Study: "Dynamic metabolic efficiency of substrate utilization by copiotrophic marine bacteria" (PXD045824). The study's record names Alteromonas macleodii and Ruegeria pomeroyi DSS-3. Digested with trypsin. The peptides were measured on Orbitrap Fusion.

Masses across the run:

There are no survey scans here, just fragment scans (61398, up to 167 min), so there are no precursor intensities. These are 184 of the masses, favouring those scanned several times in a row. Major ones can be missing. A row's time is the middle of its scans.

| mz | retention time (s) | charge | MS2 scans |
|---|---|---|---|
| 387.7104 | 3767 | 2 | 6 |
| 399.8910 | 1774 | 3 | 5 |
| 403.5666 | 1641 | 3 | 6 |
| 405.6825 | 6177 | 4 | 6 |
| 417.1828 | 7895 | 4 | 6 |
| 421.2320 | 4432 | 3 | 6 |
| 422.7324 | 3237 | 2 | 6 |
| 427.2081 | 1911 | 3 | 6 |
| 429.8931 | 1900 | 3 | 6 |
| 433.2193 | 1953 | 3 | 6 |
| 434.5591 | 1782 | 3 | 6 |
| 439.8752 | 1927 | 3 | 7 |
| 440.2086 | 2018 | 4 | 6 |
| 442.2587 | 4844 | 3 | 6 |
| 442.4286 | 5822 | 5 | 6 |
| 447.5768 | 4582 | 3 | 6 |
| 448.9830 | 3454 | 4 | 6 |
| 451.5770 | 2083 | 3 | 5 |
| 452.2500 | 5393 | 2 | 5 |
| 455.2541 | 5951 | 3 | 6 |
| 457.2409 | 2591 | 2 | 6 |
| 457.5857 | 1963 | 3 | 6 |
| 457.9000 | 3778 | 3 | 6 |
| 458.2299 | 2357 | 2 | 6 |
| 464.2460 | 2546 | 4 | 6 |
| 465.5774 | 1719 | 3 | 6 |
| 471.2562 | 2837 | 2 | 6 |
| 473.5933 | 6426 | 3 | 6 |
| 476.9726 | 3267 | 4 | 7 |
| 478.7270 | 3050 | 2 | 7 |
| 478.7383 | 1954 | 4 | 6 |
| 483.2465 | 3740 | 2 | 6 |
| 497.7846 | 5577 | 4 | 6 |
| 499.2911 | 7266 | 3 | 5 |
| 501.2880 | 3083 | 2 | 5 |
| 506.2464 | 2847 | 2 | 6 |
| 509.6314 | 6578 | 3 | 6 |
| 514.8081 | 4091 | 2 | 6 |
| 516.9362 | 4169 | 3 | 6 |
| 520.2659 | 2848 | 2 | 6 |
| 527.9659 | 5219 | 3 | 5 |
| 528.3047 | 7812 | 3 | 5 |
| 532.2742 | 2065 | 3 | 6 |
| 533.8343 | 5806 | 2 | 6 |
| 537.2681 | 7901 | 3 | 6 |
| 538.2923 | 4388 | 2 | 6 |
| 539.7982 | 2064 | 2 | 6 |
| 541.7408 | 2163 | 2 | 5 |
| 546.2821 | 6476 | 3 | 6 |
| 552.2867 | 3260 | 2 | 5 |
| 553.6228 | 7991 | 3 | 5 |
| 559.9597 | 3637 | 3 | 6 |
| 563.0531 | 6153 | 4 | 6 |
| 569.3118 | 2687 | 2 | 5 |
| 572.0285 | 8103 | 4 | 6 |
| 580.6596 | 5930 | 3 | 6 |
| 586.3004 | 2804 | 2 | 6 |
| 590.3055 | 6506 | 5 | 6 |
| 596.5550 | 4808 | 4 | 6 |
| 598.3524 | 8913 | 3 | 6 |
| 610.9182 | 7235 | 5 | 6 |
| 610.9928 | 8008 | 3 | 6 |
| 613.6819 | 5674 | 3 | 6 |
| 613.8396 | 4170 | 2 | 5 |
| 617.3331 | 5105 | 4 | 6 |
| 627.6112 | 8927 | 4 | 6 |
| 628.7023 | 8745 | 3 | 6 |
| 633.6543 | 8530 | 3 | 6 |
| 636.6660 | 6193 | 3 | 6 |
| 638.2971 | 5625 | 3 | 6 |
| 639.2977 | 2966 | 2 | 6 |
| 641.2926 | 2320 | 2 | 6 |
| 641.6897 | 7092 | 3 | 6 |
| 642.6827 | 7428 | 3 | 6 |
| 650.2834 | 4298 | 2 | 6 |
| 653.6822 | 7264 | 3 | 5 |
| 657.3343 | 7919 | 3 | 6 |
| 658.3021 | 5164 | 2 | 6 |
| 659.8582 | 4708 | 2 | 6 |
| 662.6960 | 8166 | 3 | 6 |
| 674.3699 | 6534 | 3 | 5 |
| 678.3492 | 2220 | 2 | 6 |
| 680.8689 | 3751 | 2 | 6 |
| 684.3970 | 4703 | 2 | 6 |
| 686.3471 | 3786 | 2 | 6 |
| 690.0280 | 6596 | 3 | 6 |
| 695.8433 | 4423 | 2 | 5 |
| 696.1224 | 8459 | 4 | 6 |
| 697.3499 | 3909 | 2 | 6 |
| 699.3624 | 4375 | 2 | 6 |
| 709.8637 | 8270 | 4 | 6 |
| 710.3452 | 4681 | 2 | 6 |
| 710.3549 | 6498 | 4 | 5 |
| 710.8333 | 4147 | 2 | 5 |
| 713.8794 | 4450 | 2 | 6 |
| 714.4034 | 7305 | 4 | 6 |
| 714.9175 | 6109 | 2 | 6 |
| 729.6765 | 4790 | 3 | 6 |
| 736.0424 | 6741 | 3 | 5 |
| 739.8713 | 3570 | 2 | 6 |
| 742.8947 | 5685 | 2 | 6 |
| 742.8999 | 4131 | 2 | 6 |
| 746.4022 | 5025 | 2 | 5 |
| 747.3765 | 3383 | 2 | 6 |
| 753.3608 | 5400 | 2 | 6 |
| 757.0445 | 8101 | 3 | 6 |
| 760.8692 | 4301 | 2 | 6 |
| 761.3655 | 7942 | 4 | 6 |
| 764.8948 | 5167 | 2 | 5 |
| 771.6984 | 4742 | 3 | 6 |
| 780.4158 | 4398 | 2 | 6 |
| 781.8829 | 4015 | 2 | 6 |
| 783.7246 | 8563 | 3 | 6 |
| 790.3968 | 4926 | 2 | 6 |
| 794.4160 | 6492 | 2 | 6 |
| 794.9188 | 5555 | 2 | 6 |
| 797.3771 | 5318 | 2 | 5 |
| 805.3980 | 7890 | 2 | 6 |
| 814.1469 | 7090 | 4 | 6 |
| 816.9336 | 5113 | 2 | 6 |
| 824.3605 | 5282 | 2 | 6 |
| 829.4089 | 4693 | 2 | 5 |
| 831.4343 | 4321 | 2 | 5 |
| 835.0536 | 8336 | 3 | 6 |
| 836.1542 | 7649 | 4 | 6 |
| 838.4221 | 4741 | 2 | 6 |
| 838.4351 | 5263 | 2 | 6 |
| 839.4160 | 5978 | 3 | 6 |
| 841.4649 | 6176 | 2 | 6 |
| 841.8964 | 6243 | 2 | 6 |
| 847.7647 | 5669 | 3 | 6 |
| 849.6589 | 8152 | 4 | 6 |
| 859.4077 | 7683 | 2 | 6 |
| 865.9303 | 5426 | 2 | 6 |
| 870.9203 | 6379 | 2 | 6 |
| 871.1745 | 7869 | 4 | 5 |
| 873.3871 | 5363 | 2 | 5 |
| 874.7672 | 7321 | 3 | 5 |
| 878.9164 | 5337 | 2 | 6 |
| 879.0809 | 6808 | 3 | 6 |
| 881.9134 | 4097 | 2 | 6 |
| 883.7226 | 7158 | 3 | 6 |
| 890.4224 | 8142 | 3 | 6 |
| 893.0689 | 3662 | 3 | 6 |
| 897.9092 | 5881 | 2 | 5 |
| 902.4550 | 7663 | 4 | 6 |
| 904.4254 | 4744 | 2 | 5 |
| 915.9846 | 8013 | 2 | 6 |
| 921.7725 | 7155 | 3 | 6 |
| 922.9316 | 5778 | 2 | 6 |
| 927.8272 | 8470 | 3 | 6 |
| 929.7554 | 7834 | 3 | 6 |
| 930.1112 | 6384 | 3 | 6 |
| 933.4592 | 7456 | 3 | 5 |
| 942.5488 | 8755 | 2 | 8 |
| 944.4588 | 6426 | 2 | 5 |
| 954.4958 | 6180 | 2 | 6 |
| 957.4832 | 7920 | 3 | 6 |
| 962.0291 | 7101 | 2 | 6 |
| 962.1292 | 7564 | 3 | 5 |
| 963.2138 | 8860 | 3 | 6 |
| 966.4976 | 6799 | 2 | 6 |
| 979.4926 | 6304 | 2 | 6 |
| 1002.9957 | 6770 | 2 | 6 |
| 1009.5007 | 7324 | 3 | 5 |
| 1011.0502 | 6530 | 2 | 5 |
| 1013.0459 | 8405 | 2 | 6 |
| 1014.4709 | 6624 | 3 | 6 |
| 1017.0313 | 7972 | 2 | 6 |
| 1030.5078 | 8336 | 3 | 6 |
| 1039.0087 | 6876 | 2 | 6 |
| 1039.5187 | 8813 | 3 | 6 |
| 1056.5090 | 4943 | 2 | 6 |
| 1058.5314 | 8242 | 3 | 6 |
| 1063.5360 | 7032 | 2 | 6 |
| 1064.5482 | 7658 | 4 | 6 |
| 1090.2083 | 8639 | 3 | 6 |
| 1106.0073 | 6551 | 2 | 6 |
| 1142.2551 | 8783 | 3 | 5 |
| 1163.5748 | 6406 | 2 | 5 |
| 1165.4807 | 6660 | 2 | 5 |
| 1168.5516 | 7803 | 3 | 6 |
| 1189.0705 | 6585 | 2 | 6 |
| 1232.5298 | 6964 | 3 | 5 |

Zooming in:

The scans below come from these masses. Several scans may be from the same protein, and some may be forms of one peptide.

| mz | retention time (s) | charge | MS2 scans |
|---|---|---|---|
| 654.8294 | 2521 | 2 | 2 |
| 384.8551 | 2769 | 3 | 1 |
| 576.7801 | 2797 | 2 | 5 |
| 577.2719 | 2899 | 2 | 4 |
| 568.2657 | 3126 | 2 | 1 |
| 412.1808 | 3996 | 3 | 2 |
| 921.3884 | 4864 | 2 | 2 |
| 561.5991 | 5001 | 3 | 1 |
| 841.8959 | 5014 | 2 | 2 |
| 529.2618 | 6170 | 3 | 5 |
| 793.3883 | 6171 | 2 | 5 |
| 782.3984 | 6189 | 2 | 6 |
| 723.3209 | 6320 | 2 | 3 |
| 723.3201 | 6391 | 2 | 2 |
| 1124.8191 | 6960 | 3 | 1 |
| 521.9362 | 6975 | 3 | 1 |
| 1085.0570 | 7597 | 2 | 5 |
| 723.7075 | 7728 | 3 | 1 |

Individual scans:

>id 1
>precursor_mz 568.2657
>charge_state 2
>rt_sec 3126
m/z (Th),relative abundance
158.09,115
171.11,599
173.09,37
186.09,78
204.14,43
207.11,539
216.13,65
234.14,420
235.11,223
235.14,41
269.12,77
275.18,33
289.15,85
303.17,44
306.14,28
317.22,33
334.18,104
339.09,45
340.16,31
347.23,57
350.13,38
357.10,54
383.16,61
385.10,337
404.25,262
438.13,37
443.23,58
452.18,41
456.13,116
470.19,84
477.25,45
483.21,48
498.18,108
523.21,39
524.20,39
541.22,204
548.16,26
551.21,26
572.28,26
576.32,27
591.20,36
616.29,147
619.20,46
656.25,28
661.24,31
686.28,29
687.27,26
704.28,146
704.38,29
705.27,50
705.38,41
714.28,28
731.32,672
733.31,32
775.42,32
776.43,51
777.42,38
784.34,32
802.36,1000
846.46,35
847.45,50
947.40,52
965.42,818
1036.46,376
Explained peaks: 234.14 [y_2]; 347.23 [y_3]; 404.25 [y_4]; 616.29 [y_6]; 731.32 [y_7]; 802.36 [y_8]; 965.42 [y_9]; 483.21 [y_9^2+]; 1036.46 [y_10]; 171.11 [b_2]; 334.18 [b_3]; 216.13 [y_2-H2O]; 784.34 [y_8-H2O]; 207.11 [int. AY-CO]; 235.11 [int. AY]; 306.14 [int. AYA]; 350.13 [int. YAD]; 383.16 [int. N(-17.03)DGI]; 385.10 [int. DN(-17.03)DG]
Candidate sequences:
1) VAYADN(-17.03)DGISK (leaning)
Protein: Outer membrane porin (SPO3430, Q5LMY2), if the peptide is right

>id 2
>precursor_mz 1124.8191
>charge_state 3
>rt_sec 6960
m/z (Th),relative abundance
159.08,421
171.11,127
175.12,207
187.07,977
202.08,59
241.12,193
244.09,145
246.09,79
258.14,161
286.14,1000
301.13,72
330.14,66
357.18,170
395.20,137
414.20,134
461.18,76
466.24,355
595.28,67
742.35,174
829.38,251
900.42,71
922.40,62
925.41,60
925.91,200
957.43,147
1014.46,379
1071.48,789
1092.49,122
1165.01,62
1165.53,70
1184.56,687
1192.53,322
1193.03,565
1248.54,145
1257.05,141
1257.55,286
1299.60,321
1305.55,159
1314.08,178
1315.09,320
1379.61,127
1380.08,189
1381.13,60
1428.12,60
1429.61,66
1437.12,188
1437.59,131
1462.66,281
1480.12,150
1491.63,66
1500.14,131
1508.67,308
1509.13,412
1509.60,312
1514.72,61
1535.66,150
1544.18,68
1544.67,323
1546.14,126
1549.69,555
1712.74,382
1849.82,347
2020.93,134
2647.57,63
Explained peaks: 175.12 [y_1]; 395.20 [y_3]; 466.24 [y_4]; 595.28 [y_5]; 742.35 [y_6]; 829.38 [y_7]; 900.42 [y_8]; 957.43 [y_9]; 1014.46 [y_10]; 1071.48 [y_11]; 1184.56 [y_12]; 1299.60 [y_13]; 1462.66 [y_14]; 1549.69 [y_15]; 1712.74 [y_16]; 1849.82 [y_17]; 925.41 [y_17^2+]; 1192.53 [y_23^2+]; 1257.05 [y_24^2+]; 1314.08 [y_25^2+]; 1379.61 [y_26^2+]; 1480.12 [y_28^2+]; 1544.18 [y_30^2+]; 187.07 [b_2]; 286.14 [b_3]; 357.18 [b_4]; 414.20 [b_5]; 1248.54 [y_24-NH3^2+]; 1305.55 [y_25-NH3^2+]; 1428.12 [y_27-NH3^2+]; 1500.14 [y_29-NH3^2+]; 1535.66 [y_30-NH3^2+]; 1509.13 [b_31-H2O^2+]; 1509.60 [b_31-NH3^2+]; 159.08 [a_2]; 258.14 [a_3]; 171.11 [int. AV]; 202.08 [int. SN]; 244.09 [int. NE]; 246.09 [int. NM]; 301.13 [int. HY]; 330.14 [int. AGSN]; 1193.03 [y_23^2+ isotope]; 1257.55 [y_24^2+ isotope]
Candidate sequences:
1) DAVAGSNMNEGGSYGIHYSYDLGGGASFEAGYR (confident)
Protein: Outer membrane porin (SPO3430, Q5LMY2)

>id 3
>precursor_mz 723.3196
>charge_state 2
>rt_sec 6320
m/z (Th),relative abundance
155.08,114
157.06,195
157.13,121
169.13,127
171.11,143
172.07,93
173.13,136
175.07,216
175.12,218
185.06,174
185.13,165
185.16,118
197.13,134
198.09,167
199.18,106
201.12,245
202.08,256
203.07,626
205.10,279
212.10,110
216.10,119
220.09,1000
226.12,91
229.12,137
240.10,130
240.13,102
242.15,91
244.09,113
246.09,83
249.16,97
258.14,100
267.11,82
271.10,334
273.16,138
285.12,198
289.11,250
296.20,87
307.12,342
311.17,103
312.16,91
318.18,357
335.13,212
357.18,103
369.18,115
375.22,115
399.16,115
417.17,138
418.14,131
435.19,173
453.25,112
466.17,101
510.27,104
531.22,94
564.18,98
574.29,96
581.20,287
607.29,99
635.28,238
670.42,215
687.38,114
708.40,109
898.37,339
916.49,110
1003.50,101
Explained peaks: 220.09 [y_2]; 307.12 [y_3]; 435.19 [y_5]; 205.10 [b_2]; 318.18 [b_3]; 898.37 [b_8]; 202.08 [y_2-H2O]; 203.07 [y_2-NH3]; 289.11 [y_3-H2O]; 417.17 [y_5-H2O]; 635.28 [b_6-NH3]; 198.09 [int. GAS-H2O]; 216.10 [int. GAS]; 242.15 [int. IGA]; 335.13 [int. YGN]; 357.18 [int. DIGA]; 418.14 [int. GNMD]; 466.17 [int. YGNM]
Candidate sequences:
1) FGIYGNMDIGASSN (fairly confident)
Protein: Outer membrane porin (SPO3430, Q5LMY2)

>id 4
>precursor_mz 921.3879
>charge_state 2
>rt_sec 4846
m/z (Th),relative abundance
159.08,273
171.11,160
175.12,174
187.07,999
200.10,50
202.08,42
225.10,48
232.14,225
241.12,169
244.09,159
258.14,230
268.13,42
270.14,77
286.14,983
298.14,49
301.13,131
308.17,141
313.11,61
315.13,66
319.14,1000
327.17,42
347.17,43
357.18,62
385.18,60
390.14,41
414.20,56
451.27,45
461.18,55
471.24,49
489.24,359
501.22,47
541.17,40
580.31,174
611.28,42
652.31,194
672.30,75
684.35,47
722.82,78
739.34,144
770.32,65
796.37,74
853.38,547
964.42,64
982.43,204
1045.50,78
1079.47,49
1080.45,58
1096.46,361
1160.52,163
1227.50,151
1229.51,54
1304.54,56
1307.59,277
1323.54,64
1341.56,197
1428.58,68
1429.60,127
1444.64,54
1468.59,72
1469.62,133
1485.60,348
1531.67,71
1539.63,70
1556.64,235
Compared with scan 2, the neutral mass is about 1530.67 Da lighter. Recurring here: that scan's b_2, b_3, b_4 and b_5. Moved by the same mass: that scan's y_17 to 319.14 (y_2 here).
Explained peaks: 319.14 [y_2]; 489.24 [y_4]; 652.31 [y_5]; 739.34 [y_6]; 796.37 [y_7]; 853.38 [y_8]; 982.43 [y_9]; 1096.46 [y_10]; 1227.50 [y_11]; 1341.56 [y_12]; 1428.58 [y_13]; 1485.60 [y_14]; 1556.64 [y_15]; 187.07 [b_2]; 286.14 [b_3]; 357.18 [b_4]; 414.20 [b_5]; 501.22 [b_6]; 301.13 [y_2-H2O]; 964.42 [y_9-H2O]; 1323.54 [y_12-H2O]; 1468.59 [y_14-NH3]; 1539.63 [y_15-NH3]; 770.32 [y_15-NH3^2+]; 268.13 [b_3-H2O]; 159.08 [a_2]; 258.14 [a_3]; 171.11 [int. AV]; 202.08 [int. SN]; 244.09 [int. NE]; 308.17 [int. GIH]
Candidate sequences:
1) DAVAGSNMNEGGSYGIHY (confident)
Protein: Outer membrane porin (SPO3430, Q5LMY2)

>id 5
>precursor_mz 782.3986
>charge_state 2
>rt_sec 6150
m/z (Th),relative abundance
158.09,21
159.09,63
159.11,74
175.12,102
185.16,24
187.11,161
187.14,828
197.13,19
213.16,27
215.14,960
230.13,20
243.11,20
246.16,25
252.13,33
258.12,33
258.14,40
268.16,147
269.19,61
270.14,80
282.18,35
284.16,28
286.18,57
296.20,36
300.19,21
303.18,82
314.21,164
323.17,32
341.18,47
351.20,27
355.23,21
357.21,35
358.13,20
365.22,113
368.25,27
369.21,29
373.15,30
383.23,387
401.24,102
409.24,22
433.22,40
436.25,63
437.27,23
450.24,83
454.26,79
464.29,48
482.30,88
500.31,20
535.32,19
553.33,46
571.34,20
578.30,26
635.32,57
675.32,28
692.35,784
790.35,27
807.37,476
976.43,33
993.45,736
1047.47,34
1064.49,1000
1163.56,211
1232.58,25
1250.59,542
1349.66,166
Explained peaks: 175.12 [y_1]; 246.16 [y_2]; 303.18 [y_3]; 450.24 [y_4]; 578.30 [y_5]; 635.32 [y_6]; 692.35 [y_7]; 807.37 [y_8]; 993.45 [y_9]; 1064.49 [y_10]; 1163.56 [y_11]; 1250.59 [y_12]; 1349.66 [y_13]; 215.14 [b_2]; 314.21 [b_3]; 401.24 [b_4]; 500.31 [b_5]; 571.34 [b_6]; 158.09 [y_1-NH3]; 433.22 [y_4-NH3]; 675.32 [y_7-NH3]; 790.35 [y_8-NH3]; 976.43 [y_9-NH3]; 1047.47 [y_10-NH3]; 1232.58 [y_12-H2O]; 197.13 [b_2-H2O]; 296.20 [b_3-H2O]; 383.23 [b_4-H2O]; 482.30 [b_5-H2O]; 553.33 [b_6-H2O]; 187.14 [a_2]; 159.11 [int. VS-CO]; 185.16 [int. LV-CO]; 187.11 [int. VS]; 213.16 [int. LV]; 230.13 [int. AW-CO]; 243.11 [int. GGQ]; 258.12 [int. AW]; 258.14 [int. SVA]; 268.16 [int. VSV-H2O]; 282.18 [int. LVS-H2O]; 286.18 [int. VSV]; 300.19 [int. LVS]; 357.21 [int. VSVA]; 358.13 [int. DGGQ]; 373.15 [int. AWD]; 159.09 [immonium W]
Candidate sequences:
1) TLVSVAWDGGQFGAR (confident)
Protein: Outer membrane porin (SPO3430, Q5LMY2)

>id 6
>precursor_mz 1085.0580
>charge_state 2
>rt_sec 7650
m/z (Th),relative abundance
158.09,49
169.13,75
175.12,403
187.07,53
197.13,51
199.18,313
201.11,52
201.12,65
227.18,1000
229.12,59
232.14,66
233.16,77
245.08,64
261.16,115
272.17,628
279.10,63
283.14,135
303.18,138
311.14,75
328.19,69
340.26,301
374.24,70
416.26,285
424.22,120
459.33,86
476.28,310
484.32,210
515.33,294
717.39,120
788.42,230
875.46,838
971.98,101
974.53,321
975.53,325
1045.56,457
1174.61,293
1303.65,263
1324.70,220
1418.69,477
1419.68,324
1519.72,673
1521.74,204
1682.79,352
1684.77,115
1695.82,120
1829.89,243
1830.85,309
Explained peaks: 175.12 [y_1]; 232.14 [y_2]; 303.18 [y_3]; 416.26 [y_4]; 515.33 [y_5]; 717.39 [y_7]; 788.42 [y_8]; 875.46 [y_9]; 974.53 [y_10]; 1045.56 [y_11]; 1174.61 [y_12]; 1303.65 [y_13]; 1418.69 [y_14]; 1519.72 [y_15]; 1682.79 [y_16]; 971.98 [y_18^2+]; 227.18 [b_2]; 340.26 [b_3]; 158.09 [y_1-NH3]; 1521.74 [b_14-H2O]; 199.18 [a_2]; 233.16 [int. LF-CO]; 245.08 [int. DE]; 261.16 [int. LF]; 283.14 [int. FY-CO]; 311.14 [int. FY]; 328.19 [int. DVL]; 374.24 [int. LLF]; 424.22 [int. LFY]; 975.53 [y_10 isotope]
Candidate sequences:
1) ILLFYTDEEAVSASDVLAGR (confident)
Protein: Outer membrane porin (SPO3430, Q5LMY2)

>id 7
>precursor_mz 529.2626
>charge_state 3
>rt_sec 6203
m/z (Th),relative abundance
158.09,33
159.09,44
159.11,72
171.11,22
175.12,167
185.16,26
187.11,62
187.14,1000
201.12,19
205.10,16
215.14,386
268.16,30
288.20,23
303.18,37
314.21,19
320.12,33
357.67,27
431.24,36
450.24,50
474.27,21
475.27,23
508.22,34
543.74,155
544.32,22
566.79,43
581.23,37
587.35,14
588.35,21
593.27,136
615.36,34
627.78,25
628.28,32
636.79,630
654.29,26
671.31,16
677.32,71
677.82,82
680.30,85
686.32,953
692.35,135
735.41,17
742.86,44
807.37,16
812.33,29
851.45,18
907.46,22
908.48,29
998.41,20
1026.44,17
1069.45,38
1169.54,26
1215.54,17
Compared with scan 5, the neutral mass is about 21.98 Da heavier. The peaks in common include scan 5's b_2, b_3, y_1, y_3, y_4 and y_7.
Explained peaks: 175.12 [y_1]; 303.18 [y_3]; 450.24 [y_4]; 692.35 [y_7]; 508.22 [y_9^2+]; 543.74 [y_10^2+]; 593.27 [y_11^2+]; 636.79 [y_12^2+]; 686.32 [y_13^2+]; 742.86 [y_14^2+]; 215.14 [b_2]; 314.21 [b_3]; 158.09 [y_1-NH3]; 812.33 [y_8-NH3]; 998.41 [y_9-NH3]; 1069.45 [y_10-NH3]; 627.78 [y_12-H2O^2+]; 677.32 [y_13-H2O^2+]; 677.82 [y_13-NH3^2+]; 187.14 [a_2]; 159.11 [int. VS-CO]; 171.11 [int. VA]; 187.11 [int. VS]; 205.10 [int. FG]; 159.09 [immonium W]; 628.28 [y_12-H2O^2+ isotope]
Candidate sequences:
1) TLVSVAWDGGQFGAR, carrying a sodium ion in place of a proton (+21.982 Da) at an undetermined site (fairly confident)
Protein: Outer membrane porin (SPO3430, Q5LMY2)

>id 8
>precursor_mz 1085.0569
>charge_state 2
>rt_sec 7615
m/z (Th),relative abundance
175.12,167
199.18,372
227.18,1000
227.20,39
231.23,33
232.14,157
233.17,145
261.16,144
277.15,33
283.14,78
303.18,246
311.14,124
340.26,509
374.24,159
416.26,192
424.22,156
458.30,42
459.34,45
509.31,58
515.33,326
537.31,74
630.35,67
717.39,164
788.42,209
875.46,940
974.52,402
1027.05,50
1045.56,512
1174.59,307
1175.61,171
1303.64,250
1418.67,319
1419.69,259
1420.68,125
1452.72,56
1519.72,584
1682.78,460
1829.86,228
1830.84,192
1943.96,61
Same precursor as scan 6. The peaks in common include scan 6's y_9, y_10, y_11, y_12, y_13, y_14, y_15 and y_16.
Explained peaks: 175.12 [y_1]; 232.14 [y_2]; 303.18 [y_3]; 416.26 [y_4]; 515.33 [y_5]; 630.35 [y_6]; 717.39 [y_7]; 788.42 [y_8]; 875.46 [y_9]; 974.52 [y_10]; 1045.56 [y_11]; 1174.59 [y_12]; 1303.64 [y_13]; 1418.67 [y_14]; 1519.72 [y_15]; 1682.78 [y_16]; 1829.86 [y_17]; 227.18 [b_2]; 340.26 [b_3]; 1452.72 [b_13]; 199.18 [a_2]; 233.17 [int. LF-CO]; 261.16 [int. LF]; 283.14 [int. FY-CO]; 311.14 [int. FY]; 374.24 [int. LLF]; 424.22 [int. LFY]; 537.31 [int. LLFY]
Candidate sequences:
1) ILLFYTDEEAVSASDVLAGR (confident)
Protein: Outer membrane porin (SPO3430, Q5LMY2)

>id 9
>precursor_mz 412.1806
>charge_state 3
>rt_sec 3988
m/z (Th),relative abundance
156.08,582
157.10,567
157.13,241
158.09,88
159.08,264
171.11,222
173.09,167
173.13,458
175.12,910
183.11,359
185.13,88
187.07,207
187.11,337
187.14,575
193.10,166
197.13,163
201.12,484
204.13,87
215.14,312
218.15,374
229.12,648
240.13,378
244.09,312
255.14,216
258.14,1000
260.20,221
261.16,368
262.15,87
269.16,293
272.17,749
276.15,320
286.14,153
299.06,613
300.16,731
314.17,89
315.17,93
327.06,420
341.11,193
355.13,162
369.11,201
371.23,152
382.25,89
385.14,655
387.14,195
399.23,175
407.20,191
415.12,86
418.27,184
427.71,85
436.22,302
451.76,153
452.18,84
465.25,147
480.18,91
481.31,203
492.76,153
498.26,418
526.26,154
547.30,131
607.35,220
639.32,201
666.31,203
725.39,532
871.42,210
Explained peaks: -
Candidate sequences: unassigned

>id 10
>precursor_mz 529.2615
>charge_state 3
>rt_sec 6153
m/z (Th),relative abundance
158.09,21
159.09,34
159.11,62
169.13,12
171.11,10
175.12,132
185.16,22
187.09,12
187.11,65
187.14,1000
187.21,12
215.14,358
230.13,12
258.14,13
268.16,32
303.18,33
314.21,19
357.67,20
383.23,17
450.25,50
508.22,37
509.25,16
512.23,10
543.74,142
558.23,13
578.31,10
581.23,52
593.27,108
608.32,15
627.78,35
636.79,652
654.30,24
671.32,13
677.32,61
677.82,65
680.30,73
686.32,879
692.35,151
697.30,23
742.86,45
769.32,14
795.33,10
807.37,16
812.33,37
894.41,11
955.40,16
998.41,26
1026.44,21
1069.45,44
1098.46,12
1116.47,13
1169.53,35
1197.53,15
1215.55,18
Same precursor as scan 7. Shared peaks include scan 7's y_4, y_7, y_9^2+, y_10^2+, y_11^2+, y_12^2+, y_13^2+ and y_14^2+.
Explained peaks: 175.12 [y_1]; 303.18 [y_3]; 450.25 [y_4]; 578.31 [y_5]; 692.35 [y_7]; 508.22 [y_9^2+]; 543.74 [y_10^2+]; 593.27 [y_11^2+]; 636.79 [y_12^2+]; 686.32 [y_13^2+]; 742.86 [y_14^2+]; 215.14 [b_2]; 314.21 [b_3]; 158.09 [y_1-NH3]; 812.33 [y_8-NH3]; 998.41 [y_9-NH3]; 1069.45 [y_10-NH3]; 627.78 [y_12-H2O^2+]; 677.32 [y_13-H2O^2+]; 383.23 [b_4-H2O]; 187.14 [a_2]; 159.11 [int. VS-CO]; 171.11 [int. VA]; 187.11 [int. VS]; 258.14 [int. SVA]; 159.09 [immonium W]; 677.82 [y_13-H2O^2+ isotope]
Candidate sequences:
1) TLVSVAWDGGQFGAR + a sodium ion in place of a proton (+21.982 Da) (site open) (fairly confident)
Protein: Outer membrane porin (SPO3430, Q5LMY2)

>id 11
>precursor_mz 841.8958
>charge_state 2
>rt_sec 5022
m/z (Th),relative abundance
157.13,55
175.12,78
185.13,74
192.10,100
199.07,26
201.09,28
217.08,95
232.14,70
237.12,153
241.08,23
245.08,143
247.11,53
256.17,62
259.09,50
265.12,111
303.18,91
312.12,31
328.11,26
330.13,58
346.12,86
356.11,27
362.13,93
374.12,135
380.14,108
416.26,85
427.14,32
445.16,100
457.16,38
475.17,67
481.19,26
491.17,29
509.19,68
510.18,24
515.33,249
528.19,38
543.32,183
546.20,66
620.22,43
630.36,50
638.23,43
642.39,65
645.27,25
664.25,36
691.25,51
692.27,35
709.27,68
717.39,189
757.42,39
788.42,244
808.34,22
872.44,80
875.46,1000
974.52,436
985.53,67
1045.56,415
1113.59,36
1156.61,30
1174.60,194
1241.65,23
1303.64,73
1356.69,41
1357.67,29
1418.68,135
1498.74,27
Against scan 8, the neutral mass is about 486.32 Da lighter. Recurring here: that scan's y_7, y_8, y_9, y_10, y_11, y_12, y_13 and y_14.
Explained peaks: 175.12 [y_1]; 232.14 [y_2]; 303.18 [y_3]; 416.26 [y_4]; 515.33 [y_5]; 630.36 [y_6]; 717.39 [y_7]; 788.42 [y_8]; 875.46 [y_9]; 974.52 [y_10]; 1045.56 [y_11]; 1174.60 [y_12]; 1303.64 [y_13]; 1418.68 [y_14]; 265.12 [b_2]; 380.14 [b_3]; 509.19 [b_4]; 638.23 [b_5]; 709.27 [b_6]; 808.34 [b_7]; 247.11 [b_2-H2O]; 362.13 [b_3-H2O]; 491.17 [b_4-H2O]; 620.22 [b_5-H2O]; 691.25 [b_6-H2O]; 237.12 [a_2]; 481.19 [a_4]; 157.13 [int. LA-CO]; 185.13 [int. LA]; 199.07 [int. TD-H2O]; 201.09 [int. EA]; 217.08 [int. TD]; 241.08 [int. EE-H2O]; 245.08 [int. DE]; 259.09 [int. EE]; 312.12 [int. EEA-H2O]; 328.11 [int. TDE-H2O]; 330.13 [int. EEA]; 346.12 [int. TDE]; 356.11 [int. DEE-H2O]; 374.12 [int. DEE]; 445.16 [int. DEEA]; 475.17 [int. TDEE]
Candidate sequences:
1) YTDEEAVSASDVLAGR (confident)
Protein: Outer membrane porin (SPO3430, Q5LMY2)

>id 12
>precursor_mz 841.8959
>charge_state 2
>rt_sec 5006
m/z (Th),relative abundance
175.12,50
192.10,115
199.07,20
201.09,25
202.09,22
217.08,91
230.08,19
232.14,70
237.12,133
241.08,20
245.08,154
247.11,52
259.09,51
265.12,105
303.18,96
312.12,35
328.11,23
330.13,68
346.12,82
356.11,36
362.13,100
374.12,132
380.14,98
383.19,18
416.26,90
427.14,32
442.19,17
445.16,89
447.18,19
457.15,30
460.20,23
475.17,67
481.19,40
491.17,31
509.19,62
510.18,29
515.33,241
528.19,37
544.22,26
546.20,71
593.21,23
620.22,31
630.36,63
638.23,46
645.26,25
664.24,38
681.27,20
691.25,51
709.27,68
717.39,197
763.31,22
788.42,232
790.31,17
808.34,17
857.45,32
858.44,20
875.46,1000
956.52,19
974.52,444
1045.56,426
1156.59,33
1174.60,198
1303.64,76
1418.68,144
Same precursor as scan 11 and at about the same time. Recurring here: that scan's y_7, y_8, y_9, y_10, y_11, y_12, y_13 and y_14.
Explained peaks: 175.12 [y_1]; 232.14 [y_2]; 303.18 [y_3]; 416.26 [y_4]; 515.33 [y_5]; 630.36 [y_6]; 717.39 [y_7]; 788.42 [y_8]; 875.46 [y_9]; 974.52 [y_10]; 1045.56 [y_11]; 1174.60 [y_12]; 1303.64 [y_13]; 1418.68 [y_14]; 265.12 [b_2]; 380.14 [b_3]; 509.19 [b_4]; 638.23 [b_5]; 709.27 [b_6]; 808.34 [b_7]; 857.45 [y_9-H2O]; 858.44 [y_9-NH3]; 956.52 [y_10-H2O]; 1156.59 [y_12-H2O]; 247.11 [b_2-H2O]; 362.13 [b_3-H2O]; 491.17 [b_4-H2O]; 620.22 [b_5-H2O]; 691.25 [b_6-H2O]; 237.12 [a_2]; 481.19 [a_4]; 681.27 [a_6]; 199.07 [int. TD-H2O]; 201.09 [int. EA]; 217.08 [int. TD]; 241.08 [int. EE-H2O]; 245.08 [int. DE]; 259.09 [int. EE]; 312.12 [int. EEA-H2O]; 328.11 [int. TDE-H2O]; 330.13 [int. EEA]; 346.12 [int. TDE]; 356.11 [int. DEE-H2O]; 374.12 [int. DEE]; 445.16 [int. DEEA]; 475.17 [int. TDEE]
Candidate sequences:
1) YTDEEAVSASDVLAGR (confident)
Protein: Outer membrane porin (SPO3430, Q5LMY2)

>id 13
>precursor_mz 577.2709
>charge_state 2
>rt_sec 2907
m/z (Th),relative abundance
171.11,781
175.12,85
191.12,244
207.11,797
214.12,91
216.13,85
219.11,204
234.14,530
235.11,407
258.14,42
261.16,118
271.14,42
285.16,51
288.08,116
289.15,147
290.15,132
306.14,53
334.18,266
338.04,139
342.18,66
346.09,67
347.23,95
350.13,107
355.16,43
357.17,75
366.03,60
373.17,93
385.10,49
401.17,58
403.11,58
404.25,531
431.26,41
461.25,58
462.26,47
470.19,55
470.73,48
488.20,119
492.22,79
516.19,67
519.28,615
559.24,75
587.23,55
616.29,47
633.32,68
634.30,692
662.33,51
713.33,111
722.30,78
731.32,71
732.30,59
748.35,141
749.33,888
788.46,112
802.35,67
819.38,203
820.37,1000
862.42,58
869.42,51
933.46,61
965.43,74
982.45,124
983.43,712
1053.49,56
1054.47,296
Explained peaks: 234.14 [y_2]; 347.23 [y_3]; 404.25 [y_4]; 519.28 [y_5]; 634.30 [y_6]; 749.33 [y_7]; 820.37 [y_8]; 983.43 [y_9]; 492.22 [y_9^2+]; 1054.47 [y_10]; 171.11 [b_2]; 334.18 [b_3]; 216.13 [y_2-H2O]; 616.29 [y_6-H2O]; 731.32 [y_7-H2O]; 732.30 [y_7-NH3]; 802.35 [y_8-H2O]; 965.43 [y_9-H2O]; 207.11 [int. AY-CO]; 235.11 [int. AY]; 258.14 [int. GIS]; 288.08 [int. N(+0.98)DG]; 306.14 [int. AYA]; 346.09 [int. DN(+0.98)D]; 350.13 [int. YAD]; 373.17 [int. DGIS]; 401.17 [int. N(+0.98)DGI]; 403.11 [int. DN(+0.98)DG]
Candidate sequences:
1) VAYADN(+0.98)DGISK (confident)
Protein: Outer membrane porin (SPO3430, Q5LMY2)

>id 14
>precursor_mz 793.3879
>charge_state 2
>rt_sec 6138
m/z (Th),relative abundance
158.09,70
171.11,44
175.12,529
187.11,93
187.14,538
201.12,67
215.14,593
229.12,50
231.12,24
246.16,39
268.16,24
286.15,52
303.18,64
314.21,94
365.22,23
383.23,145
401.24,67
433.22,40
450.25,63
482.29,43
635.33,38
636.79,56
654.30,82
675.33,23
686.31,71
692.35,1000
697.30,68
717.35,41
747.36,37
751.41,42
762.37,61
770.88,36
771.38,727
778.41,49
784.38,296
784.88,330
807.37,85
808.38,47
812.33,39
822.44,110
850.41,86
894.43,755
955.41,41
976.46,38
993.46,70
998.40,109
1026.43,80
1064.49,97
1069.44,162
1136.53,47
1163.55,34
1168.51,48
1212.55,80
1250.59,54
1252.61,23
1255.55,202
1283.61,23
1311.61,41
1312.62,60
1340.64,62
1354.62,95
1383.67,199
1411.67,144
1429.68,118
Same neutral mass and time as scan 10, whose b_2, b_3, y_3, y_4, y_7, y_12^2+ and y_13^2+ are here too. So this is probably the same peptide, although on its own this scan gives no match.
Explained peaks: -
Candidate sequences: no peptide assigned

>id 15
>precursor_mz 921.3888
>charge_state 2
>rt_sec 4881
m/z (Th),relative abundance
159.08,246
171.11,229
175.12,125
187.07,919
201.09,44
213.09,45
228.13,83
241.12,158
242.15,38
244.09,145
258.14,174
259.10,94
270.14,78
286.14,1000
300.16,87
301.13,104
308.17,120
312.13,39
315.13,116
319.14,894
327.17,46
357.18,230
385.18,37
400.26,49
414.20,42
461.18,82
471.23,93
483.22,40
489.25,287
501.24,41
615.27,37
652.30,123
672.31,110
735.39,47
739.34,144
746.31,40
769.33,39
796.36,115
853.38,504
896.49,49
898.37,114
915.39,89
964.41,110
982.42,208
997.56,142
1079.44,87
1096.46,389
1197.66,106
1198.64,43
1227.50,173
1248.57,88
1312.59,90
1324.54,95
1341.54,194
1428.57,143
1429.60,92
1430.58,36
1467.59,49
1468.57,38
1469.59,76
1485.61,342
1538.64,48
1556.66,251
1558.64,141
The same precursor as scan 4. The peaks in common include scan 4's y_8, y_9, y_10, y_11, y_12, y_13, y_14 and y_15.
Explained peaks: 319.14 [y_2]; 489.25 [y_4]; 652.30 [y_5]; 739.34 [y_6]; 796.36 [y_7]; 853.38 [y_8]; 982.42 [y_9]; 1096.46 [y_10]; 1227.50 [y_11]; 1341.54 [y_12]; 1428.57 [y_13]; 1485.61 [y_14]; 1556.66 [y_15]; 187.07 [b_2]; 286.14 [b_3]; 357.18 [b_4]; 414.20 [b_5]; 501.24 [b_6]; 615.27 [b_7]; 746.31 [b_8]; 301.13 [y_2-H2O]; 471.23 [y_4-H2O]; 964.41 [y_9-H2O]; 1079.44 [y_10-NH3]; 1324.54 [y_12-NH3]; 1467.59 [y_14-H2O]; 1468.57 [y_14-NH3]; 1538.64 [y_15-H2O]; 483.22 [b_6-H2O]; 159.08 [a_2]; 258.14 [a_3]; 171.11 [int. AV]; 228.13 [int. VAG]; 242.15 [int. AVA]; 244.09 [int. NE]; 259.10 [int. GSN]; 308.17 [int. GIH]
Candidate sequences:
1) DAVAGSNMNEGGSYGIHY (confident)
Protein: Outer membrane porin (SPO3430, Q5LMY2)

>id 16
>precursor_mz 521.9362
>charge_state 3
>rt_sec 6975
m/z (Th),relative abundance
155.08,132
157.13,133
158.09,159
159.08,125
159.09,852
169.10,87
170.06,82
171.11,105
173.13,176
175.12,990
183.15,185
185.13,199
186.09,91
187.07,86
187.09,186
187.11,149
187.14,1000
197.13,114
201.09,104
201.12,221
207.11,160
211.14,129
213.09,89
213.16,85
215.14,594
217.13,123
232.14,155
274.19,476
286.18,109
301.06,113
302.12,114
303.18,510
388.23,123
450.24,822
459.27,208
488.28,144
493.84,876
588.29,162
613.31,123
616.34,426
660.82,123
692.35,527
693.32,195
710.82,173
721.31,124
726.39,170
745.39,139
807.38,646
The same neutral mass as scan 5, in a different charge state, but 14 min later. The peaks in common include scan 5's b_2, y_1, y_3, y_4, y_7 and y_8.
Explained peaks: 175.12 [y_1]; 303.18 [y_3]; 450.24 [y_4]; 692.35 [y_7]; 807.38 [y_8]; 215.14 [b_2]; 158.09 [y_1-NH3]; 197.13 [b_2-H2O]; 187.14 [a_2]; 169.10 [int. VS-H2O]; 171.11 [int. VA]; 186.09 [int. GQ]; 187.11 [int. VS]; 286.18 [int. VSV]; 302.12 [int. WD]; 159.09 [immonium W]
Candidate sequences:
1) TLVSVAWDGGQFGAR (fairly confident)
Protein: Outer membrane porin (SPO3430, Q5LMY2)

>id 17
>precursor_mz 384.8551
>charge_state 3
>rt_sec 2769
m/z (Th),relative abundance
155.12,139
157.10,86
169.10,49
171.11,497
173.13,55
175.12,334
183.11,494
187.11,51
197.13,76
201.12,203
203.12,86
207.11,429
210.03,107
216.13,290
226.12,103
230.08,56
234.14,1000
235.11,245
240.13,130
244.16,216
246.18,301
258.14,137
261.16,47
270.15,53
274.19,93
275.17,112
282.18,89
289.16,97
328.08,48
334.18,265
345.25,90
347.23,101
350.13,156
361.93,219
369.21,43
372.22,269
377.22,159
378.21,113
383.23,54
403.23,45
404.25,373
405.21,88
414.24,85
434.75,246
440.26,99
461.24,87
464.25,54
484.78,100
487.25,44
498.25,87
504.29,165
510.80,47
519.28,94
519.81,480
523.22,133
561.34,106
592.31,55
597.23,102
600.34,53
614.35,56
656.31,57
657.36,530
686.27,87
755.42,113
Against scan 13, the neutral mass is about 0.98 Da lighter. The peaks in common include scan 13's b_2, b_3, y_2, y_3, y_4 and y_5.
Explained peaks: 234.14 [y_2]; 347.23 [y_3]; 404.25 [y_4]; 519.28 [y_5]; 171.11 [b_2]; 334.18 [b_3]; 405.21 [b_4]; 216.13 [y_2-H2O]; 377.22 [a_4]; 240.13 [int. GIS-H2O]; 258.14 [int. GIS]; 350.13 [int. YAD]
Candidate sequences:
1) VAYADNDGISK (confident)
Protein: Outer membrane porin (SPO3430, Q5LMY2)

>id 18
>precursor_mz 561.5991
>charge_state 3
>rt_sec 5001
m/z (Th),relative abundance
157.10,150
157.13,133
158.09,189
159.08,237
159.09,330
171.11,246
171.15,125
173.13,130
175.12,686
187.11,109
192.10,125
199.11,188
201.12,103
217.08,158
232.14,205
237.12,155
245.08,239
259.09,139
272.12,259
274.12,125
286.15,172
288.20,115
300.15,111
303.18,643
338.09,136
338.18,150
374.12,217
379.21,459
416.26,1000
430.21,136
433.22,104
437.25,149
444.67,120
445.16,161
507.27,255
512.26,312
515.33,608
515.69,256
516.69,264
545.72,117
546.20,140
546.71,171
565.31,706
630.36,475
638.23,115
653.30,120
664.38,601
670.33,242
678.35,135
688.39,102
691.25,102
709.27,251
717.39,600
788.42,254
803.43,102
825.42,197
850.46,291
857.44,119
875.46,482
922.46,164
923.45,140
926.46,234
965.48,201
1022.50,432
Same neutral mass as scan 11, in a different charge state and at about the same time. Shared peaks include scan 11's y_2, y_3, y_4, y_5, y_6, y_7, y_8 and y_9.
Explained peaks: 175.12 [y_1]; 232.14 [y_2]; 303.18 [y_3]; 416.26 [y_4]; 515.33 [y_5]; 630.36 [y_6]; 717.39 [y_7]; 788.42 [y_8]; 875.46 [y_9]; 638.23 [b_5]; 709.27 [b_6]; 158.09 [y_1-NH3]; 286.15 [y_3-NH3]; 237.12 [a_2]; 300.15 [int. EAV]; 374.12 [int. DEE]; 445.16 [int. DEEA]
Candidate sequences:
1) YTDEEAVSASDVLAGR (confident)
Protein: Outer membrane porin (SPO3430, Q5LMY2)

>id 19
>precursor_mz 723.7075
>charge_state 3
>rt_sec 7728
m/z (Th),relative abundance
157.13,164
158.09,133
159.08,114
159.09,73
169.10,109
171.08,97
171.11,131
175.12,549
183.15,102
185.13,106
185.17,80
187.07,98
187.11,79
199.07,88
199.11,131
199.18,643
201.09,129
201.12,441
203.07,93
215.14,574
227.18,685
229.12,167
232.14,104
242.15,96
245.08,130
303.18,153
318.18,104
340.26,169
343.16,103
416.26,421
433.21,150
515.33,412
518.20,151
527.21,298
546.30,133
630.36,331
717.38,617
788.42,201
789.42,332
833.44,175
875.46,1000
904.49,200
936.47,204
The same neutral mass as scan 6, at another charge. Shared peaks include that scan's y_1, y_2, y_3, y_4, y_5, y_7, y_8 and y_9.
Explained peaks: 175.12 [y_1]; 232.14 [y_2]; 303.18 [y_3]; 416.26 [y_4]; 515.33 [y_5]; 630.36 [y_6]; 717.38 [y_7]; 788.42 [y_8]; 875.46 [y_9]; 227.18 [b_2]; 340.26 [b_3]; 158.09 [y_1-NH3]; 199.18 [a_2]; 157.13 [int. LA-CO]; 159.08 [int. SA]; 169.10 [int. VS-H2O]; 171.11 [int. AV]; 185.13 [int. LA]; 187.11 [int. VS]; 201.09 [int. EA]; 203.07 [int. SD]; 242.15 [int. LAG]; 245.08 [int. DE]
Candidate sequences:
1) ILLFYTDEEAVSASDVLAGR (confident)
Protein: Outer membrane porin (SPO3430, Q5LMY2)

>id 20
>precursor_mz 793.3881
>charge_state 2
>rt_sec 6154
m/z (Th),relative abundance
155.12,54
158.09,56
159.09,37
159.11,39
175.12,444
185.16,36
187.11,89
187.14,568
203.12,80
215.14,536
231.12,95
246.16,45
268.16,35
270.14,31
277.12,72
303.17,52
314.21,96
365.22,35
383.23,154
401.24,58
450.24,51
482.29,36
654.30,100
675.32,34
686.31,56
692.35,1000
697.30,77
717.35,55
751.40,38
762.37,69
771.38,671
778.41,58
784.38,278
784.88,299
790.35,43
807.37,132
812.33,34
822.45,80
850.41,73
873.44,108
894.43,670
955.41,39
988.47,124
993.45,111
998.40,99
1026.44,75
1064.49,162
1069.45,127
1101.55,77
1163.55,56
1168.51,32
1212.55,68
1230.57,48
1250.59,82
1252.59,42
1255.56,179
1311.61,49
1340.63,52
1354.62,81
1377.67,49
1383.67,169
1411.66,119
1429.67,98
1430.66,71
The same neutral mass and time as scan 10, whose b_2, b_3, y_3, y_4, y_7 and y_13^2+ recur. So it is probably the same peptide, though this scan can't settle it alone.
Explained peaks: -
Candidate sequences: unknown

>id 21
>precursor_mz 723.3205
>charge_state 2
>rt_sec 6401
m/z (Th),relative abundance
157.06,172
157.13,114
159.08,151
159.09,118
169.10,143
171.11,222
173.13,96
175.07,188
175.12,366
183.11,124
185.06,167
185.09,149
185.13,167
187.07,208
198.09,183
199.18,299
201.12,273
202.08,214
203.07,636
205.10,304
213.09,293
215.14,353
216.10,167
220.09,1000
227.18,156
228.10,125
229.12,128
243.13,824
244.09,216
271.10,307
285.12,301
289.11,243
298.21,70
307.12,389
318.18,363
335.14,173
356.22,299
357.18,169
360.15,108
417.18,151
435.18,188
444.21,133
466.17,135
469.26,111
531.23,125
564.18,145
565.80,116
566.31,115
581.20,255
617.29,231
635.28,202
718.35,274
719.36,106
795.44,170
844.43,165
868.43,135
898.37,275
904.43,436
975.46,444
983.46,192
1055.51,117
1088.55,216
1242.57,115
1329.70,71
The same precursor as scan 3. The peaks in common include that scan's b_2, b_3, b_8, y_2, y_3 and y_5.
Explained peaks: 220.09 [y_2]; 307.12 [y_3]; 435.18 [y_5]; 205.10 [b_2]; 318.18 [b_3]; 898.37 [b_8]; 202.08 [y_2-H2O]; 203.07 [y_2-NH3]; 289.11 [y_3-H2O]; 360.15 [y_4-H2O]; 417.18 [y_5-H2O]; 635.28 [b_6-NH3]; 198.09 [int. GAS-H2O]; 216.10 [int. GAS]; 335.14 [int. YGN]; 357.18 [int. DIGA]; 466.17 [int. YGNM]
Candidate sequences:
1) FGIYGNMDIGASSN (fairly confident)
Protein: Outer membrane porin (SPO3430, Q5LMY2)

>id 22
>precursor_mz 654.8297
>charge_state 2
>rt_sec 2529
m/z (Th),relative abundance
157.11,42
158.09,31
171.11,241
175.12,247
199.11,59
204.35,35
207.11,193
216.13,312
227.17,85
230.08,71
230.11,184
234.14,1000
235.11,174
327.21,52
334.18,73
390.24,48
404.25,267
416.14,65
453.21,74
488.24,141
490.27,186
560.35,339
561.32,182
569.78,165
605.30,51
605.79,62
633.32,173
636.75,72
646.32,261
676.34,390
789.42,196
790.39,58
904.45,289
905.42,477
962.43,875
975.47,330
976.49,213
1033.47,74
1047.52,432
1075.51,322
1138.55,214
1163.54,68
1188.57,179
Against scan 17, this peptide measures about 156.10 Da heavier. Recurring here: scan 17's y_2 and y_4. Shifted by that mass: scan 17's b_2 to 327.21 (b_3 here), b_3 to 490.27 (b_4 here), b_4 to 561.32 (b_5 here).
Explained peaks: 234.14 [y_2]; 404.25 [y_4]; 633.32 [y_6]; 327.21 [b_3]; 490.27 [b_4]; 561.32 [b_5]; 676.34 [b_6]; 790.39 [b_7]; 905.42 [b_8]; 453.21 [b_8^2+]; 962.43 [b_9]; 1075.51 [b_10]; 216.13 [y_2-H2O]; 1047.52 [a_10]; 646.32 [prec-NH3^2+]; 171.11 [int. VA]; 207.11 [int. AY-CO]; 230.08 [int. DN]; 235.11 [int. AY]; 334.18 [int. VAY]; 416.14 [int. ADND]
Candidate sequences:
1) RVAYADNDGISK (confident)
Protein: Outer membrane porin (SPO3430, Q5LMY2)

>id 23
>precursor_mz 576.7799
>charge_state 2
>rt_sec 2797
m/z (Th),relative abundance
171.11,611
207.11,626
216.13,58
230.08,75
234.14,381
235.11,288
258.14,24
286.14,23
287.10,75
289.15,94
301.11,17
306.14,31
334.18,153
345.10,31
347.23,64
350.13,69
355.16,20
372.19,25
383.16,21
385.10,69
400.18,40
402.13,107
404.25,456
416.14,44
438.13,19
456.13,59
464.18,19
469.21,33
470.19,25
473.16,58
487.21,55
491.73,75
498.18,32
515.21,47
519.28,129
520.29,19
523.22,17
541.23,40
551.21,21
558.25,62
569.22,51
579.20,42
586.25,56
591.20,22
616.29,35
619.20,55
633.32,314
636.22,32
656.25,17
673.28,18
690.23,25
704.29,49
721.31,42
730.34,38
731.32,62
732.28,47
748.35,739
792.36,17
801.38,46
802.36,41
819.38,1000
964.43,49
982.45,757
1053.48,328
Same neutral mass as scan 17, in a different charge state and at about the same time. Shared peaks include scan 17's b_2, b_3, y_2, y_3, y_4 and y_5.
Explained peaks: 234.14 [y_2]; 347.23 [y_3]; 404.25 [y_4]; 519.28 [y_5]; 633.32 [y_6]; 748.35 [y_7]; 819.38 [y_8]; 982.45 [y_9]; 491.73 [y_9^2+]; 1053.48 [y_10]; 171.11 [b_2]; 334.18 [b_3]; 216.13 [y_2-H2O]; 616.29 [y_6-NH3]; 730.34 [y_7-H2O]; 731.32 [y_7-NH3]; 801.38 [y_8-H2O]; 802.36 [y_8-NH3]; 964.43 [y_9-H2O]; 732.28 [b_7-NH3]; 207.11 [int. AY-CO]; 230.08 [int. DN]; 235.11 [int. AY]; 258.14 [int. GIS]; 286.14 [int. DGI]; 287.10 [int. NDG]; 301.11 [int. ADN]; 306.14 [int. AYA]; 345.10 [int. DND]; 350.13 [int. YAD]; 400.18 [int. NDGI]; 402.13 [int. DNDG]; 416.14 [int. ADND]; 464.18 [int. YADN]
Candidate sequences:
1) VAYADNDGISK (confident)
Protein: Outer membrane porin (SPO3430, Q5LMY2)

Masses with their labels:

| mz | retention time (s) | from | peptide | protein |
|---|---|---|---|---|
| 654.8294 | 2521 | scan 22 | RVAYADNDGISK | Outer membrane porin (Q5LMY2) |
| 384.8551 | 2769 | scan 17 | VAYADNDGISK | Outer membrane porin (Q5LMY2) |
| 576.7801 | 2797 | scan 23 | VAYADNDGISK | Outer membrane porin (Q5LMY2) |
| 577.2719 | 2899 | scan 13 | VAYADN(+0.98)DGISK | Outer membrane porin (Q5LMY2) |
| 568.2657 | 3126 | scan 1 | VAYADN(-17.03)DGISK (uncertain) | Outer membrane porin (Q5LMY2), if the peptide is right |
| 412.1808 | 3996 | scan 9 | no label | - |
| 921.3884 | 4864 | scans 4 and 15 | DAVAGSNMNEGGSYGIHY | Outer membrane porin (Q5LMY2) |
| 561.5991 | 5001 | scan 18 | YTDEEAVSASDVLAGR | Outer membrane porin (Q5LMY2) |
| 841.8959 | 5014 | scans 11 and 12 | YTDEEAVSASDVLAGR | Outer membrane porin (Q5LMY2) |
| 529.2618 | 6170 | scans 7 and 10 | TLVSVAWDGGQFGAR plus a sodium ion in place of a proton (+21.982 Da), site not determined | Outer membrane porin (Q5LMY2) |
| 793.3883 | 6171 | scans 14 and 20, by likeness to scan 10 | TLVSVAWDGGQFGAR + a sodium ion in place of a proton (+21.982 Da) (site open) | Outer membrane porin (Q5LMY2) |
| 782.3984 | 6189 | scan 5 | TLVSVAWDGGQFGAR | Outer membrane porin (Q5LMY2) |
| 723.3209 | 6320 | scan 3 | FGIYGNMDIGASSN | Outer membrane porin (Q5LMY2) |
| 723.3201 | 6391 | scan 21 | FGIYGNMDIGASSN | Outer membrane porin (Q5LMY2) |
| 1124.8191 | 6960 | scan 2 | DAVAGSNMNEGGSYGIHYSYDLGGGASFEAGYR | Outer membrane porin (Q5LMY2) |
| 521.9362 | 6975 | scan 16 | TLVSVAWDGGQFGAR | Outer membrane porin (Q5LMY2) |
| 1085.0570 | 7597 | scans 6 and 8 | ILLFYTDEEAVSASDVLAGR | Outer membrane porin (Q5LMY2) |
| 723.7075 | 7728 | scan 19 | ILLFYTDEEAVSASDVLAGR | Outer membrane porin (Q5LMY2) |

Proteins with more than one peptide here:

- Scans 2, 3, 4, 5, 6, 7, 8, 10, 11, 12, 13, 15, 16, 17, 18, 19, 21, 22 and 23: 8 peptides of Outer membrane porin (SPO3430, Q5LMY2). These scans cover residues 224-283 and 288-320 of its 337 residues. Scan 1 may belong here too.